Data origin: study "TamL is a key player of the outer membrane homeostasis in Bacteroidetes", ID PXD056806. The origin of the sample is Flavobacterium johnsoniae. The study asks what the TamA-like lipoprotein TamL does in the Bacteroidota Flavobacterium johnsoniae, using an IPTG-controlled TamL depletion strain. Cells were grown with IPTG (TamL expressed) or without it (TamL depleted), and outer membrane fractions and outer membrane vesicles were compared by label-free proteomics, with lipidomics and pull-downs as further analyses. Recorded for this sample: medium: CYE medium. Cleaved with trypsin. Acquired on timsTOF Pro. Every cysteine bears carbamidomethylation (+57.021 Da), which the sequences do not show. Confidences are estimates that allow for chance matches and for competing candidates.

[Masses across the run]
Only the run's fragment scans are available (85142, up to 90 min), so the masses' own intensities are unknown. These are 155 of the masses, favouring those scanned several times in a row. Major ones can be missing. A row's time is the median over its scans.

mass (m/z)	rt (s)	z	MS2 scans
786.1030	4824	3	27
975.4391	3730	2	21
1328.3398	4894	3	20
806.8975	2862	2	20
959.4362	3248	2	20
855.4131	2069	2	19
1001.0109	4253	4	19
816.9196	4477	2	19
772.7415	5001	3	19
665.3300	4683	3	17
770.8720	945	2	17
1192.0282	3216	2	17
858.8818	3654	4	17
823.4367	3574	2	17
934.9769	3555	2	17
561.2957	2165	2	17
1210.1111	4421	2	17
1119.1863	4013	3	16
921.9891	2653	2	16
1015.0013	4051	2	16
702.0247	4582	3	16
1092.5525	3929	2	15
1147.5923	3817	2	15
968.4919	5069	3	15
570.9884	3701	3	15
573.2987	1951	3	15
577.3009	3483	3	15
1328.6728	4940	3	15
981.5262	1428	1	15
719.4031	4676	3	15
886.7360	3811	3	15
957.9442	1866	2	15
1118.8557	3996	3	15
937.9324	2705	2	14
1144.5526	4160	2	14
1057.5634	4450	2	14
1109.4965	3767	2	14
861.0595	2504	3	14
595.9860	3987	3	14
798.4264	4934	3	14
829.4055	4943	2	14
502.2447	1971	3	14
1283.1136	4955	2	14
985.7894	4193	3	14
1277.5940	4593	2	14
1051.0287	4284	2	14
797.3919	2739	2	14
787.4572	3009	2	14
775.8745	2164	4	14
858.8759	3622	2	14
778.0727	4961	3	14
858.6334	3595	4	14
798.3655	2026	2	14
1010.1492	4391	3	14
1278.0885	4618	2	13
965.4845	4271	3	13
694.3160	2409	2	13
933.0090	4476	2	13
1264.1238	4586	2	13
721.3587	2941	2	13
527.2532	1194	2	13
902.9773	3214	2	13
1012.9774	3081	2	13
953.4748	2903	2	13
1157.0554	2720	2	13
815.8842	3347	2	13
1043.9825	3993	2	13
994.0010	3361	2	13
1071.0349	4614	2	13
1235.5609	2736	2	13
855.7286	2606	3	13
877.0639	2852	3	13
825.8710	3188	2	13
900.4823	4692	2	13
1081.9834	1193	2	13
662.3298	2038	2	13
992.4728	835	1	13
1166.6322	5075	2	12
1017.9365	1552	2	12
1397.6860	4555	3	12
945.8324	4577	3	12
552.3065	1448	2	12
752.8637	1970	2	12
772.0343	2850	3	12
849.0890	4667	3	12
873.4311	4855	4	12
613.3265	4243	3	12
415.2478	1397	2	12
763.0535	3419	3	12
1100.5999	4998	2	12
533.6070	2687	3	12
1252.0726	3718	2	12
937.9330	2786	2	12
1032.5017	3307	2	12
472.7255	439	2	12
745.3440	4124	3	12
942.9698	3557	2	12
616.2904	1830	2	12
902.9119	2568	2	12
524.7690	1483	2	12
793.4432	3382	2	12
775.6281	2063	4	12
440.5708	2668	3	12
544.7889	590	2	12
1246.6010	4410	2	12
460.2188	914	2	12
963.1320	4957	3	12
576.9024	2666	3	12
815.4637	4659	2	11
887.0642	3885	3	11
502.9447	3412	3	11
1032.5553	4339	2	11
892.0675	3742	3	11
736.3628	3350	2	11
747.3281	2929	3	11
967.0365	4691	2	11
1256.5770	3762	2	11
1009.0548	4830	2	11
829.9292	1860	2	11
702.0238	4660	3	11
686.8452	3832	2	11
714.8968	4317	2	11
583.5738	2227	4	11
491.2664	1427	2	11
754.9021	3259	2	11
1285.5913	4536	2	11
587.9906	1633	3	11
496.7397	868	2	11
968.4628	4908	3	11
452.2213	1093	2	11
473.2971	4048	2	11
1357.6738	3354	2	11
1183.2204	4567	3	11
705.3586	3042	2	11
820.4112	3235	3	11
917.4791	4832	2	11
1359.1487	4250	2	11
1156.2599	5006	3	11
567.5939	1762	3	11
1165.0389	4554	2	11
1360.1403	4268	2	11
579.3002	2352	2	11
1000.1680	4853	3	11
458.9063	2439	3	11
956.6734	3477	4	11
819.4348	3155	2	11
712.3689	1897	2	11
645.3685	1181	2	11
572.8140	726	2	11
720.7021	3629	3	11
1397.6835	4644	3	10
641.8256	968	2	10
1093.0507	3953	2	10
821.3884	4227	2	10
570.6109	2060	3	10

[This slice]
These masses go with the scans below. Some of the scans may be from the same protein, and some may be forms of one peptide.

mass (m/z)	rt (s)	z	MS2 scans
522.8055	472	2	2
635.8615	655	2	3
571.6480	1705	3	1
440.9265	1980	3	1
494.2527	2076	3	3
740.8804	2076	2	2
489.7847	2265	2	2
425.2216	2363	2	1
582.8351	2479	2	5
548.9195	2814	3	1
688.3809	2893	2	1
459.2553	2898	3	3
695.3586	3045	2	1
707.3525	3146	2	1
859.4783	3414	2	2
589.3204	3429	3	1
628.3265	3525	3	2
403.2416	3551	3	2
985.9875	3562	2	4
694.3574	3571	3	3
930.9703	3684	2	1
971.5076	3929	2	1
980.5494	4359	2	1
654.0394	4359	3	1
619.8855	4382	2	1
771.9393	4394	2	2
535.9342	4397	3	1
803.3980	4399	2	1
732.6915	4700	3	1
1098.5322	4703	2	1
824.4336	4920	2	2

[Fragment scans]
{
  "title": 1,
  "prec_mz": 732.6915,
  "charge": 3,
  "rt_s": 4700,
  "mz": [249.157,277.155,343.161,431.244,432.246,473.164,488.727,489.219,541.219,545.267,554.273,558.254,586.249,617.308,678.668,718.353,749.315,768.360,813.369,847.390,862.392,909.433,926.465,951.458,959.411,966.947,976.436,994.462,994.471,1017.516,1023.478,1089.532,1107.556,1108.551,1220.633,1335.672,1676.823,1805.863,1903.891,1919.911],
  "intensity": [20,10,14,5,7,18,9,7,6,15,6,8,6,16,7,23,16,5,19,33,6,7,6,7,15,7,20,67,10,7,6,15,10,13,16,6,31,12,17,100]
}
Fragment assignments: [(431.244, "y3"), (617.308, "y5"), (718.353, "y6"), (847.390, "y7"), (994.462, "y8"), (1107.556, "y9"), (554.273, "y9++"), (1220.633, "y10"), (1676.823, "y14"), (1805.863, "y15"), (1919.911, "y16"), (277.155, "b2"), (749.315, "b6"), (862.392, "b7"), (976.436, "b8"), (1089.532, "b9"), (488.727, "y8-H2O++"), (489.219, "y8-NH3++"), (545.267, "y9-H2O++"), (951.458, "y16-H2O++"), (959.411, "b8-NH3"), (249.157, "a2"), (343.161, "internal NDI"), (473.164, "internal NEND"), (1108.551, "y9 isotope")]
Possible sequences:
#1 YINENDINLIFETADHFK (0.99)

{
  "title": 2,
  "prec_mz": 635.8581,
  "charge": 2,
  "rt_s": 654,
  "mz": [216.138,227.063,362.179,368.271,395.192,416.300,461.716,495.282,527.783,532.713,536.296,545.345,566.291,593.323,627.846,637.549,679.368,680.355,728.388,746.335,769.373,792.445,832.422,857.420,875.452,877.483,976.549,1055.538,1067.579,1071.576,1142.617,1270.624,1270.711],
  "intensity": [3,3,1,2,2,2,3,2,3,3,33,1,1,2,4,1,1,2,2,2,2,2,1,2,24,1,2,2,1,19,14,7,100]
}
Fragment assignments: [(416.300, "y3"), (545.345, "y4"), (875.452, "y7"), (1071.576, "y9"), (536.296, "y9++"), (1142.617, "y10"), (527.783, "y9-NH3++"), (1270.711, "precursor")]
Possible sequences:
#1 KAPVSENELKR (0.99)

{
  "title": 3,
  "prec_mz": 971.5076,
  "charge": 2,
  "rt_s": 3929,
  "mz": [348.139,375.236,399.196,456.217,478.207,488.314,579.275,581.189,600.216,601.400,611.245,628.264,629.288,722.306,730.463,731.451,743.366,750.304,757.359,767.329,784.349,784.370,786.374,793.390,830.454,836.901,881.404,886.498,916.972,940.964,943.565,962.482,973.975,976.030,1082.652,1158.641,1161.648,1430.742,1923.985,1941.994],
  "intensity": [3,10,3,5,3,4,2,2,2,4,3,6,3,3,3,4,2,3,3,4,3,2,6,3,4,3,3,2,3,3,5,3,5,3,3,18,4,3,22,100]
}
Fragment assignments: [(375.236, "y3"), (488.314, "y4"), (601.400, "y5"), (1158.641, "y10"), (399.196, "b4"), (456.217, "b5"), (628.264, "b7"), (784.349, "b9"), (767.329, "b9-NH3"), (1941.994, "precursor")]
Possible sequences:
#1 GNNLGGDGVTNNVEILTVR (0.90)

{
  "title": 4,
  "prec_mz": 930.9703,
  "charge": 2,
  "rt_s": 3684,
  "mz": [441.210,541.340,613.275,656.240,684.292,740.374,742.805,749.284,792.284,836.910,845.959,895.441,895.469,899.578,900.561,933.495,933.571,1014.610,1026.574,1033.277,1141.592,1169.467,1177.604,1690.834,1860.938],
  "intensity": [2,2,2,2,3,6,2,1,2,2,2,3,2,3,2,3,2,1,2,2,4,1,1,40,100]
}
Fragment assignments: [(899.578, "y8"), (1014.610, "y9"), (1690.834, "y15"), (895.441, "y16++"), (684.292, "b7"), (836.910, "y15-H2O++")]
Possible sequences:
#1 AVPDGDEYDKDIALAIR (0.90)

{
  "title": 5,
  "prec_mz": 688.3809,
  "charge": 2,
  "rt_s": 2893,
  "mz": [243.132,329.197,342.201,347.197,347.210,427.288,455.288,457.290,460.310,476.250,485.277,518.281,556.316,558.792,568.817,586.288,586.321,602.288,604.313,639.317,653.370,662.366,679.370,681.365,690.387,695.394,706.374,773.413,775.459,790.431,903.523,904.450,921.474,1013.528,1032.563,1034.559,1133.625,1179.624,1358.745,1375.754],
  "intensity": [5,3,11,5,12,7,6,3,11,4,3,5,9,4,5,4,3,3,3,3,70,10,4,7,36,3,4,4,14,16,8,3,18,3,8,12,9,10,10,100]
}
Fragment assignments: [(556.316, "y5"), (653.370, "y6"), (790.431, "y7"), (921.474, "y8"), (1034.559, "y9"), (1133.625, "y10"), (243.132, "b2"), (342.201, "b3"), (455.288, "b4"), (586.321, "b5"), (773.413, "y7-NH3"), (904.450, "y8-NH3"), (558.792, "y10-NH3++"), (427.288, "a4"), (679.370, "precursor-H2O++"), (1375.754, "precursor")]
Possible sequences:
#1 EIVIMHPGPINR (0.99)

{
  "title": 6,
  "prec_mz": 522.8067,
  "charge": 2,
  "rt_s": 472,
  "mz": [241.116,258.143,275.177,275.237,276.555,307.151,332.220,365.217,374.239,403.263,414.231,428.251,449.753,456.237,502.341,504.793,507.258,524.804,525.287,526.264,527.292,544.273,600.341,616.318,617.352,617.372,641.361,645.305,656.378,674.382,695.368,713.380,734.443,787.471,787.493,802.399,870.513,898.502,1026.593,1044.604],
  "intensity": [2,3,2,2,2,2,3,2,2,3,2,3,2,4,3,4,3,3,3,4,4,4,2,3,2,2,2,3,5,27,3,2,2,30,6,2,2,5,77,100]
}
Fragment assignments: [(403.263, "y4"), (502.341, "y5"), (617.352, "y6"), (674.382, "y7"), (787.471, "y8"), (258.143, "b2"), (428.251, "b4"), (713.380, "b7"), (898.502, "b9"), (449.753, "b9++"), (600.341, "y6-NH3"), (656.378, "y7-H2O"), (241.116, "b2-NH3"), (695.368, "b7-H2O"), (1044.604, "precursor"), (414.231, "internal KLGD")]
Possible sequences:
#1 EKLGDVAGKK (0.99)

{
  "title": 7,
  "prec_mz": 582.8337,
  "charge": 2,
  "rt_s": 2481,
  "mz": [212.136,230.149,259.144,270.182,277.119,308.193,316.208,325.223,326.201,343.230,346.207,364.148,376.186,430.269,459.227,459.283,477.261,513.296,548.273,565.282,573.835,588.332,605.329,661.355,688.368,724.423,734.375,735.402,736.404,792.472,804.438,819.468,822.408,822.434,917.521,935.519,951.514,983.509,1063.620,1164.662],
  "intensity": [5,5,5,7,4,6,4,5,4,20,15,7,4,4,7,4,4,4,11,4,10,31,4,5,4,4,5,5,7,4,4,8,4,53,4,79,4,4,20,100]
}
Fragment assignments: [(346.207, "y3"), (588.332, "y5"), (735.402, "y6"), (822.434, "y7"), (935.519, "y8"), (1063.620, "y9"), (230.149, "b2"), (343.230, "b3"), (430.269, "b4"), (819.468, "b7"), (917.521, "y8-H2O"), (212.136, "b2-H2O"), (325.223, "b3-H2O"), (688.368, "b6-H2O"), (573.835, "precursor-H2O++"), (1164.662, "precursor"), (277.119, "internal FE"), (364.148, "internal SFE")]
Possible sequences:
#1 TKLSFELAQK (0.99)

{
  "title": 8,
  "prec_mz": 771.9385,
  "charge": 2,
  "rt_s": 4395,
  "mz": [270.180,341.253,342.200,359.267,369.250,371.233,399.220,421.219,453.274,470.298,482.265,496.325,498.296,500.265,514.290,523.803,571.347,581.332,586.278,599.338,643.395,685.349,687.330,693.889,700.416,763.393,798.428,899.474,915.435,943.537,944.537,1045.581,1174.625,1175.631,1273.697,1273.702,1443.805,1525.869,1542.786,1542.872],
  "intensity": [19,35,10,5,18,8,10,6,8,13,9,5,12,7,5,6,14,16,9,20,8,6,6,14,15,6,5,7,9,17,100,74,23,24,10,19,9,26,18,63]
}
Fragment assignments: [(359.267, "y3"), (496.325, "y4"), (643.395, "y5"), (700.416, "y6"), (944.537, "y8"), (1045.581, "y9"), (1174.625, "y10"), (1273.697, "y11"), (693.889, "y12++"), (1443.805, "y13"), (270.180, "b3"), (369.250, "b4"), (498.296, "b5"), (599.338, "b6"), (341.253, "y3-H2O"), (514.290, "y9-H2O++"), (581.332, "b6-H2O"), (470.298, "a5"), (571.347, "a6"), (1542.872, "precursor"), (342.200, "internal LVE"), (586.278, "internal PFGFH"), (685.349, "internal PFGFHV"), (1175.631, "y10 isotope")]
Possible sequences:
#1 VGLVETPFGFHVIK (0.99)

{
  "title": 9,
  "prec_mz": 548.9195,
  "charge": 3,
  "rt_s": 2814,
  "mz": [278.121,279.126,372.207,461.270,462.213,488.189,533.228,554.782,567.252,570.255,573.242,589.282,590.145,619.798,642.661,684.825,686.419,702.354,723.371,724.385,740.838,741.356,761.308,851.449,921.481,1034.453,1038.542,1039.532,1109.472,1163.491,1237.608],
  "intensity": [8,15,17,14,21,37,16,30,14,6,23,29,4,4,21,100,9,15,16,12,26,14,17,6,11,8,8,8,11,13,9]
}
Fragment assignments: [(461.270, "y5"), (723.371, "y7"), (851.449, "y8"), (554.782, "y11++"), (1237.608, "y12"), (684.825, "y13++"), (740.838, "b14-H2O++")]
Possible sequences:
#1 FEMEAADKDFAATAK (0.90)

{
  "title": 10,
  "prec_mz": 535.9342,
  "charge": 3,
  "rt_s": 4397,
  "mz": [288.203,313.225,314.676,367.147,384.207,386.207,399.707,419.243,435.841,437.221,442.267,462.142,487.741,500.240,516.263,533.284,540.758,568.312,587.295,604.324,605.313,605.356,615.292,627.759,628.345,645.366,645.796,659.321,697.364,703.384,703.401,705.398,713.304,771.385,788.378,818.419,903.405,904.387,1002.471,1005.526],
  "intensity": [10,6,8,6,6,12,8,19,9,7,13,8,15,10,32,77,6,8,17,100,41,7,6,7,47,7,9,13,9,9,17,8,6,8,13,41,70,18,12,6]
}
Fragment assignments: [(288.203, "y2"), (419.243, "y3"), (533.284, "y4"), (604.324, "y5"), (703.384, "y6"), (818.419, "y7"), (313.225, "b3"), (442.267, "b4"), (628.345, "b5"), (314.676, "b5++"), (788.378, "b6"), (903.405, "b7"), (1002.471, "b8"), (516.263, "y4-NH3"), (587.295, "y5-NH3"), (462.142, "internal WCD")]
Possible sequences:
#1 KALEWCDVANMLR (0.99)

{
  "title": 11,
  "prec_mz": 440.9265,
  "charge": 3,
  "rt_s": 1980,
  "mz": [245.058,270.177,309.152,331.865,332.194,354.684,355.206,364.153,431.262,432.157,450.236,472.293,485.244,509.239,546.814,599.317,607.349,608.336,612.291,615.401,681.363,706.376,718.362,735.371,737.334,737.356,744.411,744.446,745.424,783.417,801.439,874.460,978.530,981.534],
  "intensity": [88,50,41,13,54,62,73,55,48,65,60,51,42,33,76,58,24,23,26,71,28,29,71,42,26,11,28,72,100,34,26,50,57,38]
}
Fragment assignments: [(615.401, "y5"), (744.446, "y6"), (978.530, "y8"), (706.376, "b6"), (801.439, "b7-H2O")]
Possible sequences:
#1 TKLSFELAQKR (0.90)

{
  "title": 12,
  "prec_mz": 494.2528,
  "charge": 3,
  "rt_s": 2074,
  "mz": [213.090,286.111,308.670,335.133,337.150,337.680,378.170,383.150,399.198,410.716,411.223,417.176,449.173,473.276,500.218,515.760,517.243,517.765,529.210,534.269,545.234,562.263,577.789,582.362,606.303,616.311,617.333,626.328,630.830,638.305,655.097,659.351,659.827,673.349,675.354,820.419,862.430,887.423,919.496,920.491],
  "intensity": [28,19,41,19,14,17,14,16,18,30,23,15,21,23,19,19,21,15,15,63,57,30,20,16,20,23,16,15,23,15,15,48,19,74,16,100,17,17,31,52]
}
Fragment assignments: [(308.670, "y5++"), (673.349, "y6"), (820.419, "y7"), (410.716, "y7++"), (919.496, "y8"), (630.830, "y11++"), (659.351, "y12++"), (335.133, "b3"), (449.173, "b4"), (562.263, "b5"), (545.234, "b5-NH3"), (534.269, "a5"), (399.198, "internal GNNI"), (417.176, "internal FGPD")]
Possible sequences:
#1 YGNNIVFGPDKEK (0.99)

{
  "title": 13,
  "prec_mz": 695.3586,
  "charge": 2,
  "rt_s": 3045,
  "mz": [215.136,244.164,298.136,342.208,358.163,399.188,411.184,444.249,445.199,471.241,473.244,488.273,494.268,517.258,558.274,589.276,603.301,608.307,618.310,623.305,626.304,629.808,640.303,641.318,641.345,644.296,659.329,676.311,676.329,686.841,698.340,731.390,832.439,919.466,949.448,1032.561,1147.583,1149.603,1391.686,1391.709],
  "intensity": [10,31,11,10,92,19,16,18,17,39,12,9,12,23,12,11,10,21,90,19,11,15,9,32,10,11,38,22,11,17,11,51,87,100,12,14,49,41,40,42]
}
Fragment assignments: [(244.164, "y2"), (517.258, "y5"), (618.310, "y6"), (731.390, "y7"), (832.439, "y8"), (919.466, "y9"), (1032.561, "y10"), (1147.583, "y11"), (358.163, "b3"), (471.241, "b4"), (558.274, "b5"), (659.329, "b6"), (629.808, "y12-H2O++"), (641.318, "b6-H2O"), (215.136, "a2"), (686.841, "precursor-NH3++")]
Possible sequences:
#1 LEDLSTITSADPK (0.99)

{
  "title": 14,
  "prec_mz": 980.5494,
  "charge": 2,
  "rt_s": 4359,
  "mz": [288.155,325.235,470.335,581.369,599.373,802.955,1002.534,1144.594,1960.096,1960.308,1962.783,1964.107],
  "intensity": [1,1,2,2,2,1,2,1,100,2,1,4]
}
Fragment assignments: [(470.335, "y4"), (599.373, "y5"), (1002.534, "b10"), (581.369, "y5-H2O"), (1960.096, "precursor")]
Possible sequences:
#1 SGLVSVTMARPYVEPILK (0.60)
#2 something else (0.40)

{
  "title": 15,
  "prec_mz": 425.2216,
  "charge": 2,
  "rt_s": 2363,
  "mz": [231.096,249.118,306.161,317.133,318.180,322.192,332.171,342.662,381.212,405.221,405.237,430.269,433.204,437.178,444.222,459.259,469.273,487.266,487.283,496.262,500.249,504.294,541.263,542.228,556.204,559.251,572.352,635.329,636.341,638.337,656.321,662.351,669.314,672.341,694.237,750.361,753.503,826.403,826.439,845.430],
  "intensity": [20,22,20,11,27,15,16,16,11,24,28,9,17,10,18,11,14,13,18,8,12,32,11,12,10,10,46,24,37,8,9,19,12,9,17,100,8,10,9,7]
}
Fragment assignments: [(306.161, "y2"), (405.221, "y3"), (504.294, "y4"), (635.329, "y5"), (750.361, "y6"), (487.266, "y4-NH3")]
Possible sequences:
#1 VDMVVMR (0.99)

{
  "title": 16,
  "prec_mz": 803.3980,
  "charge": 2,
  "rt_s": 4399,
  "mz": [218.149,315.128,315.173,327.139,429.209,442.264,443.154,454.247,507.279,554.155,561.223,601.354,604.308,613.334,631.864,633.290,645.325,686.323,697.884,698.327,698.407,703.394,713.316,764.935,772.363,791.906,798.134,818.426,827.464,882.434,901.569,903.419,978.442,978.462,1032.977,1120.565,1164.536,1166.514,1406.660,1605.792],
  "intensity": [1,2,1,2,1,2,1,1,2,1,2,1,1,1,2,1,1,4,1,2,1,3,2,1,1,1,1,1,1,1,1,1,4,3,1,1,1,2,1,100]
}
The same neutral mass as scan 10, at another charge and at about the same time. Shared peaks include scan 10's b4, b7, y6 and y7.
Fragment assignments: [(703.394, "y6"), (818.426, "y7"), (978.442, "y8"), (1164.536, "y9"), (1406.660, "y11"), (442.264, "b4"), (903.419, "b7"), (1605.792, "precursor")]
Possible sequences:
#1 KALEWCDVANMLR (0.90)

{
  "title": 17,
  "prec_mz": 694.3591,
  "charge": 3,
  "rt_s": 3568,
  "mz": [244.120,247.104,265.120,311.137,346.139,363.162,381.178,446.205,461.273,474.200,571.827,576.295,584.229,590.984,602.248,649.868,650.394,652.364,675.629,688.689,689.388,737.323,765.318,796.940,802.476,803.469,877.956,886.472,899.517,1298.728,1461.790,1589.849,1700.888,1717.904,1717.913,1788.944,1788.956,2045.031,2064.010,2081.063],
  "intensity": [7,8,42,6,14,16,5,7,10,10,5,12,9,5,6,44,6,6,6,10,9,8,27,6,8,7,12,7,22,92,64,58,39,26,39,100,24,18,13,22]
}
Fragment assignments: [(461.273, "y4"), (576.295, "y5"), (689.388, "y6"), (899.517, "y8"), (571.827, "y10++"), (1298.728, "y12"), (649.868, "y12++"), (1461.790, "y13"), (1589.849, "y14"), (1717.913, "y15"), (1788.944, "y16"), (1700.888, "y15-NH3"), (886.472, "y16-NH3++"), (346.139, "b3-H2O"), (474.200, "b4-H2O"), (602.248, "b5-H2O"), (765.318, "b6-H2O"), (265.120, "a2"), (2081.063, "precursor")]
Possible sequences:
#1 EYAQQYGVDKPLLDSLNK (0.99)

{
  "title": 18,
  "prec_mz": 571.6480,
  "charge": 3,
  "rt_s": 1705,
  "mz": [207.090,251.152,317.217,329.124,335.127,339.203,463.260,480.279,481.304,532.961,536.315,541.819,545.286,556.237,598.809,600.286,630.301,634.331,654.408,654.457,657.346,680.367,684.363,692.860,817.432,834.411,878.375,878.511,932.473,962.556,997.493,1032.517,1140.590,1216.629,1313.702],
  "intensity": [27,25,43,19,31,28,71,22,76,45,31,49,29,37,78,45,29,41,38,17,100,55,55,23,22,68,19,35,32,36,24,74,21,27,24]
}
Fragment assignments: [(317.217, "y3"), (480.279, "y4"), (680.367, "y6"), (817.432, "y7"), (1032.517, "y9"), (1216.629, "y11"), (1313.702, "y12"), (657.346, "y12++"), (692.860, "y13++"), (463.260, "y4-NH3"), (684.363, "y13-NH3++"), (878.511, "b9-H2O"), (634.331, "internal PALTNH")]
Possible sequences:
#1 TVKAPALTNHAEYVAK (0.99)

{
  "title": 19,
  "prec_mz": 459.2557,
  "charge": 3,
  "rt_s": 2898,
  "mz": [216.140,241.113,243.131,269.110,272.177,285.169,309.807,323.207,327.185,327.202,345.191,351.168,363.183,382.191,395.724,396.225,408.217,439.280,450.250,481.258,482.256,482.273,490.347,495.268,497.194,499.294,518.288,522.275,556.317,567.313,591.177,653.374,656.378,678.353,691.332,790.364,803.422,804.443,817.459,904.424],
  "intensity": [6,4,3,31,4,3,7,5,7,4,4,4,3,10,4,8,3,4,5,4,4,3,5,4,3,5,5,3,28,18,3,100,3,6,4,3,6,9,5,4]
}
The same neutral mass as scan 5, in a different charge state and at about the same time. Recurring here: scan 5's b2, y5 and y6.
Fragment assignments: [(499.294, "y4"), (556.317, "y5"), (653.374, "y6"), (327.185, "y6++"), (395.724, "y7++"), (567.313, "y10++"), (243.131, "b2"), (482.273, "y4-NH3"), (904.424, "y8-NH3"), (382.191, "internal IMH"), (481.258, "internal VIMH")]
Possible sequences:
#1 EIVIMHPGPINR (0.90)

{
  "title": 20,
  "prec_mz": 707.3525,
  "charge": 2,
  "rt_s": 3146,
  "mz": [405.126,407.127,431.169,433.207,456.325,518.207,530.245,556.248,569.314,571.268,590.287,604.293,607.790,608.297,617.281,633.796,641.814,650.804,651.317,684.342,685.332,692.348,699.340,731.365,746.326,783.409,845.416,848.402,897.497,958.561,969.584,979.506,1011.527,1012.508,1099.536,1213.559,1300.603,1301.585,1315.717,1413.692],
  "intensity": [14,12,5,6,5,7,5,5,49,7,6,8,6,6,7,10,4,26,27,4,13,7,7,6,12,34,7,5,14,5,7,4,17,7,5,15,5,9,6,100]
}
Fragment assignments: [(569.314, "y4"), (684.342, "y5"), (783.409, "y6"), (1011.527, "y8"), (1213.559, "y10"), (1300.603, "y11"), (650.804, "y11++"), (518.207, "b5"), (641.814, "y11-H2O++"), (1413.692, "precursor"), (405.126, "internal SDSD")]
Possible sequences:
#1 ISDSDIVDYMKK (0.99)

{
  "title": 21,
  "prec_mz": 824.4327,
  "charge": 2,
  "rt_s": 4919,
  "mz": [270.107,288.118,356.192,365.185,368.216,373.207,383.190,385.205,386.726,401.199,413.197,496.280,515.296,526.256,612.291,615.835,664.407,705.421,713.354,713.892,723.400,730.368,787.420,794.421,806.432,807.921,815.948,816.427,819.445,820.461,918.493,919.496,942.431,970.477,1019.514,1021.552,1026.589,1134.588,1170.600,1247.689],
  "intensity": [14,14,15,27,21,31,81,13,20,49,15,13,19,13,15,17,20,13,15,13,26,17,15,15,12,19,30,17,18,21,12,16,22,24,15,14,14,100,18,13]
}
Fragment assignments: [(365.185, "y3"), (819.445, "y7"), (918.493, "y8"), (1134.588, "y10"), (1247.689, "y11"), (288.118, "b3"), (401.199, "b4"), (730.368, "b7"), (1170.600, "b11"), (615.835, "y11-NH3++"), (787.420, "y14-NH3++"), (270.107, "b3-H2O"), (383.190, "b4-H2O"), (496.280, "b5-H2O"), (373.207, "a4")]
Possible sequences:
#1 GETLIDTVNNILSMK (0.99)

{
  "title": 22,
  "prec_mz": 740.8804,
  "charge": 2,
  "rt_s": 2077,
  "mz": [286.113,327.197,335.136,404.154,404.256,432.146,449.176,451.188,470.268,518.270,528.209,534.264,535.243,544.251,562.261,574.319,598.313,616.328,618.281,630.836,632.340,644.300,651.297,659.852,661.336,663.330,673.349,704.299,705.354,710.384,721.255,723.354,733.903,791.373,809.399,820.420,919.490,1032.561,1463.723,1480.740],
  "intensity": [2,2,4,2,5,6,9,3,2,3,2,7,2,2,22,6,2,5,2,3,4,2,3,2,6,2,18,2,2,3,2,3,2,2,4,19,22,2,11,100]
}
Same neutral mass as scan 12, in a different charge state and at about the same time. Recurring here: that scan's b3, b4, b5, y6, y7, y8 and y11++.
Fragment assignments: [(404.256, "y3"), (616.328, "y5"), (673.349, "y6"), (820.420, "y7"), (919.490, "y8"), (1032.561, "y9"), (630.836, "y11++"), (335.136, "b3"), (449.176, "b4"), (562.261, "b5"), (661.336, "b6"), (598.313, "y5-H2O"), (432.146, "b4-NH3"), (544.251, "b5-H2O"), (644.300, "b6-NH3"), (791.373, "b7-NH3"), (534.264, "a5"), (1480.740, "precursor"), (286.113, "internal GNN")]
Possible sequences:
#1 YGNNIVFGPDKEK (0.99)

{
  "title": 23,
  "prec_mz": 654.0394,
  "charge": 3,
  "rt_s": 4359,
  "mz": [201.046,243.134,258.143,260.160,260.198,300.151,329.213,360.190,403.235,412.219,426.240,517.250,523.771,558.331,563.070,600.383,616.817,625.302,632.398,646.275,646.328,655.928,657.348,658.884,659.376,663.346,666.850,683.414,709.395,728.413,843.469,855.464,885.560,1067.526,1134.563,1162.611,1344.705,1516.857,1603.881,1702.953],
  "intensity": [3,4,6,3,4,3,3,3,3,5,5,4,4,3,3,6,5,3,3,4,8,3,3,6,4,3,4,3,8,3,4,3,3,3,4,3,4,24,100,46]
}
Fragment assignments: [(260.198, "y2"), (658.884, "y11++"), (709.395, "y12++"), (1516.857, "y13"), (1603.881, "y14"), (1702.953, "y15"), (258.143, "b3"), (843.469, "y15-NH3++"), (426.240, "b5-H2O"), (1344.705, "b13-NH3"), (360.190, "internal PYV")]
Possible sequences:
#1 SGLVSVTMARPYVEPILK (0.90)

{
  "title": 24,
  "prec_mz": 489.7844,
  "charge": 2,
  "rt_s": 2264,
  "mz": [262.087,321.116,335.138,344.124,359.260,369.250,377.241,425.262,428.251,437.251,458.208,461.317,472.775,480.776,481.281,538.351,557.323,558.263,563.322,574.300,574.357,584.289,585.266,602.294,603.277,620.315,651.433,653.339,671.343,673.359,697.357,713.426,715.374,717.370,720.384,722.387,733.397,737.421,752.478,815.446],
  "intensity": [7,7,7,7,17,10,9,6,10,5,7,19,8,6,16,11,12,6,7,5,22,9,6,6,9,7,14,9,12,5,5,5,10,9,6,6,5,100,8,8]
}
Fragment assignments: [(359.260, "y3"), (574.357, "y5"), (737.421, "y6"), (620.315, "b5"), (733.397, "b6"), (557.323, "y5-NH3"), (720.384, "y6-NH3"), (602.294, "b5-H2O"), (603.277, "b5-NH3"), (715.374, "b6-H2O"), (815.446, "b7-NH3"), (480.776, "precursor-H2O++"), (481.281, "precursor-NH3++"), (428.251, "internal NTLV")]
Possible sequences:
#1 QIYNTLVK (0.95)

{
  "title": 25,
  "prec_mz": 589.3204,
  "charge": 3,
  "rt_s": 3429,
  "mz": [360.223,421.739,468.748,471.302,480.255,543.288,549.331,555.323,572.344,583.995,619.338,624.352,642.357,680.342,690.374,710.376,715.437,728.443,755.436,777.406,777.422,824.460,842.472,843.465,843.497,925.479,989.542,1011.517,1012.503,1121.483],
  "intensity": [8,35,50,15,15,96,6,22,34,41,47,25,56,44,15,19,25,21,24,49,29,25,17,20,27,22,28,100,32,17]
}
Fragment assignments: [(619.338, "y6"), (690.374, "y7"), (777.406, "y8"), (1011.517, "y10"), (543.288, "b5"), (642.357, "b6"), (755.436, "b7"), (842.472, "b8"), (421.739, "b8++"), (989.542, "b9"), (624.352, "b6-H2O"), (824.460, "b8-H2O")]
Possible sequences:
#1 RLSADVISFSAAQSSVK (0.90)

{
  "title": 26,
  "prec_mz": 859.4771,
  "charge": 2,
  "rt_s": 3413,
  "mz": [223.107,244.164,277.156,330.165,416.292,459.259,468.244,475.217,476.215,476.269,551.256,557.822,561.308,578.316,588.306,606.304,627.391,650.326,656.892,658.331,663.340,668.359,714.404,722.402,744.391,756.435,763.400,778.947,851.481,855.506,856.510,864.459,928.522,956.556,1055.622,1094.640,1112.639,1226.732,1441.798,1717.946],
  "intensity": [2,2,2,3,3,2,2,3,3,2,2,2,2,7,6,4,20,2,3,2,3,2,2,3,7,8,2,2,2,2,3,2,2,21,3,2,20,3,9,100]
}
Fragment assignments: [(416.292, "y3"), (627.391, "y5"), (756.435, "y6"), (855.506, "y7"), (956.556, "y8"), (1055.622, "y9"), (1112.639, "y10"), (656.892, "y12++"), (1441.798, "y13"), (277.156, "b2"), (606.304, "b5"), (663.340, "b6"), (1094.640, "y10-H2O"), (475.217, "b4-H2O"), (588.306, "b5-H2O"), (744.391, "b7-H2O"), (578.316, "a5"), (1717.946, "precursor"), (330.165, "internal IES")]
Possible sequences:
#1 YIESLGVTVEPNLRK (0.99)

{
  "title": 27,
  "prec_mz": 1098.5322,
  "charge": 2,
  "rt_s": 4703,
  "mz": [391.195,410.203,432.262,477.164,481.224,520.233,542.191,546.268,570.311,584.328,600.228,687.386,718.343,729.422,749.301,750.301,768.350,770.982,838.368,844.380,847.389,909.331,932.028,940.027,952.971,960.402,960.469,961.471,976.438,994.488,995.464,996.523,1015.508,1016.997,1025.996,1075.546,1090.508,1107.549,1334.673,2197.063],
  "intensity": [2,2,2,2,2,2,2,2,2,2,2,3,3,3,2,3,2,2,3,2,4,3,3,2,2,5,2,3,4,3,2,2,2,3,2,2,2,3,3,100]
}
The same neutral mass as scan 1, at another charge and at about the same time. Recurring here: that scan's b6, b8, y6, y7 and y9.
Fragment assignments: [(546.268, "y4"), (718.343, "y6"), (847.389, "y7"), (1107.549, "y9"), (1334.673, "y11"), (960.469, "y16++"), (1016.997, "y17++"), (391.195, "b3"), (520.233, "b4"), (749.301, "b6"), (976.438, "b8"), (1090.508, "y9-NH3"), (844.380, "b7-H2O")]
Possible sequences:
#1 YINENDINLIFETADHFK (0.99)

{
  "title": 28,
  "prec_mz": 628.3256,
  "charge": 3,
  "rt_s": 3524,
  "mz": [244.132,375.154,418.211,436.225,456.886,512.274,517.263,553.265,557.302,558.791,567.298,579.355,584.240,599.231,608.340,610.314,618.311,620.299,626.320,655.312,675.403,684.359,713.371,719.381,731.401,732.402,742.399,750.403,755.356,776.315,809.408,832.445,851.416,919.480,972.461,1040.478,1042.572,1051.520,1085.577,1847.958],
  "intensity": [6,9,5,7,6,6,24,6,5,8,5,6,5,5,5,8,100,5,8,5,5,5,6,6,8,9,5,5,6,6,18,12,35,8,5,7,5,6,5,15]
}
Relative to scan 13, the neutral mass is about 493.25 Da heavier. Shared peaks include scan 13's y5, y6, y7, y8 and y9. Moved by the same mass: scan 13's b3 to 851.416 (b7 here).
Fragment assignments: [(517.263, "y5"), (618.311, "y6"), (731.401, "y7"), (832.445, "y8"), (919.480, "y9"), (851.416, "b7"), (750.403, "y14-H2O++"), (375.154, "internal TSAD")]
Possible sequences:
#1 TTYKLEDLSTITSADPK (0.90)

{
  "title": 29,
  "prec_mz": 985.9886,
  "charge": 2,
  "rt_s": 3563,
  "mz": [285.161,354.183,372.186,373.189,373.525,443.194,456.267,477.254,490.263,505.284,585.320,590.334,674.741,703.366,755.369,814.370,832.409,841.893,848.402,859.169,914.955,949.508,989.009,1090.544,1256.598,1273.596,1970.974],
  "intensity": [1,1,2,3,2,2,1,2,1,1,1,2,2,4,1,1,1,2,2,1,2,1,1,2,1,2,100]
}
Fragment assignments: [(703.366, "y6"), (832.409, "y7"), (914.955, "y15++"), (848.402, "b8"), (372.186, "y3-H2O"), (814.370, "y13-NH3++"), (1970.974, "precursor")]
Possible sequences:
#1 AALAQYTEKYEEALQDK (0.90)

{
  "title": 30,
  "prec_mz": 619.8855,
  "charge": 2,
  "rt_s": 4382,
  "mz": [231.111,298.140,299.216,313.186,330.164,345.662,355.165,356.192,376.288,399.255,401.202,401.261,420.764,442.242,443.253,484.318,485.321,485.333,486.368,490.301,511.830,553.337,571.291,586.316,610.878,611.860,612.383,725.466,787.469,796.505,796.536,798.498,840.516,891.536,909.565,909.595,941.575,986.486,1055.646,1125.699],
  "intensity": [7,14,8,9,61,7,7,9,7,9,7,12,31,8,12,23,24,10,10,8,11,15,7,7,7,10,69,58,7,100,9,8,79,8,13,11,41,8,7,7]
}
Fragment assignments: [(486.368, "y4"), (840.516, "y8"), (420.764, "y8++"), (941.575, "y9"), (1125.699, "y11"), (399.255, "b4"), (725.466, "y7-H2O"), (610.878, "precursor-H2O++"), (355.165, "internal PAGE")]
Possible sequences:
#1 IALTPAGEILLK (0.90)

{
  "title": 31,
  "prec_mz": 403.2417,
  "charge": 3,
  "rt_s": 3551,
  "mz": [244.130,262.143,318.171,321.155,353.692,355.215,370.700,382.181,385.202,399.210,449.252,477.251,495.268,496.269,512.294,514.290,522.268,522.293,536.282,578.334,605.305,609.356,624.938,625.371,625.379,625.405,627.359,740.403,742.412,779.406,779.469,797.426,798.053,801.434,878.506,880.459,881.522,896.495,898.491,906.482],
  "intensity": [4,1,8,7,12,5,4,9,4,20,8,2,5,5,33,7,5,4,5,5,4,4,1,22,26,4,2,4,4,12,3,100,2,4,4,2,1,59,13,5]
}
Fragment assignments: [(399.210, "y3"), (512.294, "y4"), (625.379, "y5"), (740.403, "y6"), (797.426, "y7"), (896.495, "y8"), (382.181, "y3-NH3"), (495.268, "y4-NH3")]
Possible sequences:
#1 VVIVGDILHSR (0.99)

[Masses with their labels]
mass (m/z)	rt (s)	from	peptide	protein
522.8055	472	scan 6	EKLGDVAGKK	pyrB
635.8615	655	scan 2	KAPVSENELKR	Peptidase families S8 and S53, subtilisin, kexin, sedolisin (A5FKP7)
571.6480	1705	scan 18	TVKAPALTNHAEYVAK	Periplasmic chaperone PpiD (A0A1M6QR55)
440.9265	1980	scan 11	TKLSFELAQKR	pyrB
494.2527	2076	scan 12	YGNNIVFGPDKEK	Peptidase families S8 and S53, subtilisin, kexin, sedolisin (A5FKP7)
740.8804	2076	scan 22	YGNNIVFGPDKEK	Peptidase families S8 and S53, subtilisin, kexin, sedolisin (A5FKP7)
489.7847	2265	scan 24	QIYNTLVK	Periplasmic chaperone PpiD (A0A1M6QR55)
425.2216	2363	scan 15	VDMVVMR	pyrB
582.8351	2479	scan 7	TKLSFELAQK	pyrB
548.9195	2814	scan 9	FEMEAADKDFAATAK	Periplasmic chaperone PpiD (A0A1M6QR55)
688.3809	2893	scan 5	EIVIMHPGPINR	pyrB
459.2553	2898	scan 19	EIVIMHPGPINR	pyrB
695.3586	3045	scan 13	LEDLSTITSADPK	Peptidase families S8 and S53, subtilisin, kexin, sedolisin (A5FKP7)
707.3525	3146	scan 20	ISDSDIVDYMKK	Periplasmic chaperone PpiD (A0A1M6QR55)
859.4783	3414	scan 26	YIESLGVTVEPNLRK	pyrB
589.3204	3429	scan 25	RLSADVISFSAAQSSVK	pyrB
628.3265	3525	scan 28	TTYKLEDLSTITSADPK	Peptidase families S8 and S53, subtilisin, kexin, sedolisin (A5FKP7)
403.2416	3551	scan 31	VVIVGDILHSR	pyrB
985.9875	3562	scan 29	AALAQYTEKYEEALQDK	Peptidase families S8 and S53, subtilisin, kexin, sedolisin (A5FKP7)
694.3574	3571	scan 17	EYAQQYGVDKPLLDSLNK	pyrB
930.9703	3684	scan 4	AVPDGDEYDKDIALAIR	Peptidase families S8 and S53, subtilisin, kexin, sedolisin (A5FKP7)
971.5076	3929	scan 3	GNNLGGDGVTNNVEILTVR	Peptidase families S8 and S53, subtilisin, kexin, sedolisin (A5FKP7)
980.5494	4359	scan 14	SGLVSVTMARPYVEPILK (uncertain)	Periplasmic chaperone PpiD (A0A1M6QR55), if the peptide is right
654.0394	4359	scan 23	SGLVSVTMARPYVEPILK	Periplasmic chaperone PpiD (A0A1M6QR55)
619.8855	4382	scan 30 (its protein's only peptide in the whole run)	IALTPAGEILLK	DNA-binding transcriptional regulator, LysR family (A0A1M5SR41) (rests on one peptide)
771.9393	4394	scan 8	VGLVETPFGFHVIK	Periplasmic chaperone PpiD (A0A1M6QR55)
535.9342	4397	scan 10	KALEWCDVANMLR	pyrB
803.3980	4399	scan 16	KALEWCDVANMLR	pyrB
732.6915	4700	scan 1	YINENDINLIFETADHFK	pyrB
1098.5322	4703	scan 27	YINENDINLIFETADHFK	pyrB
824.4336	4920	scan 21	GETLIDTVNNILSMK	pyrB

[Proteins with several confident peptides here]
- Scans 1, 5, 6, 7, 10, 11, 15, 16, 17, 19, 21, 25, 26, 27 and 31: 12 peptides of Aspartate carbamoyltransferase catalytic subunit (pyrB, A5FB79). These scans cover residues 14-31, 60-86, 88-109, 150-170, 198-224 and 240-269 of its 308 residues.
- Scans 2, 3, 4, 12, 13, 22, 28 and 29: 7 peptides of Peptidase families S8 and S53, subtilisin, kexin, sedolisin (Fjoh_1190, A5FKP7). These scans cover residues 44-54, 161-177, 197-213, 275-287 and 303-338 of its 544 residues.
- Scans 8, 9, 18, 20, 23 and 24: 6 peptides of Periplasmic chaperone PpiD (SAMN05444388_101527, A0A1M6QR55). These scans cover residues 161-168, 208-219, 431-444, 478-492, 555-572 and 653-668 of its 699 residues. Scan 14 may belong here too.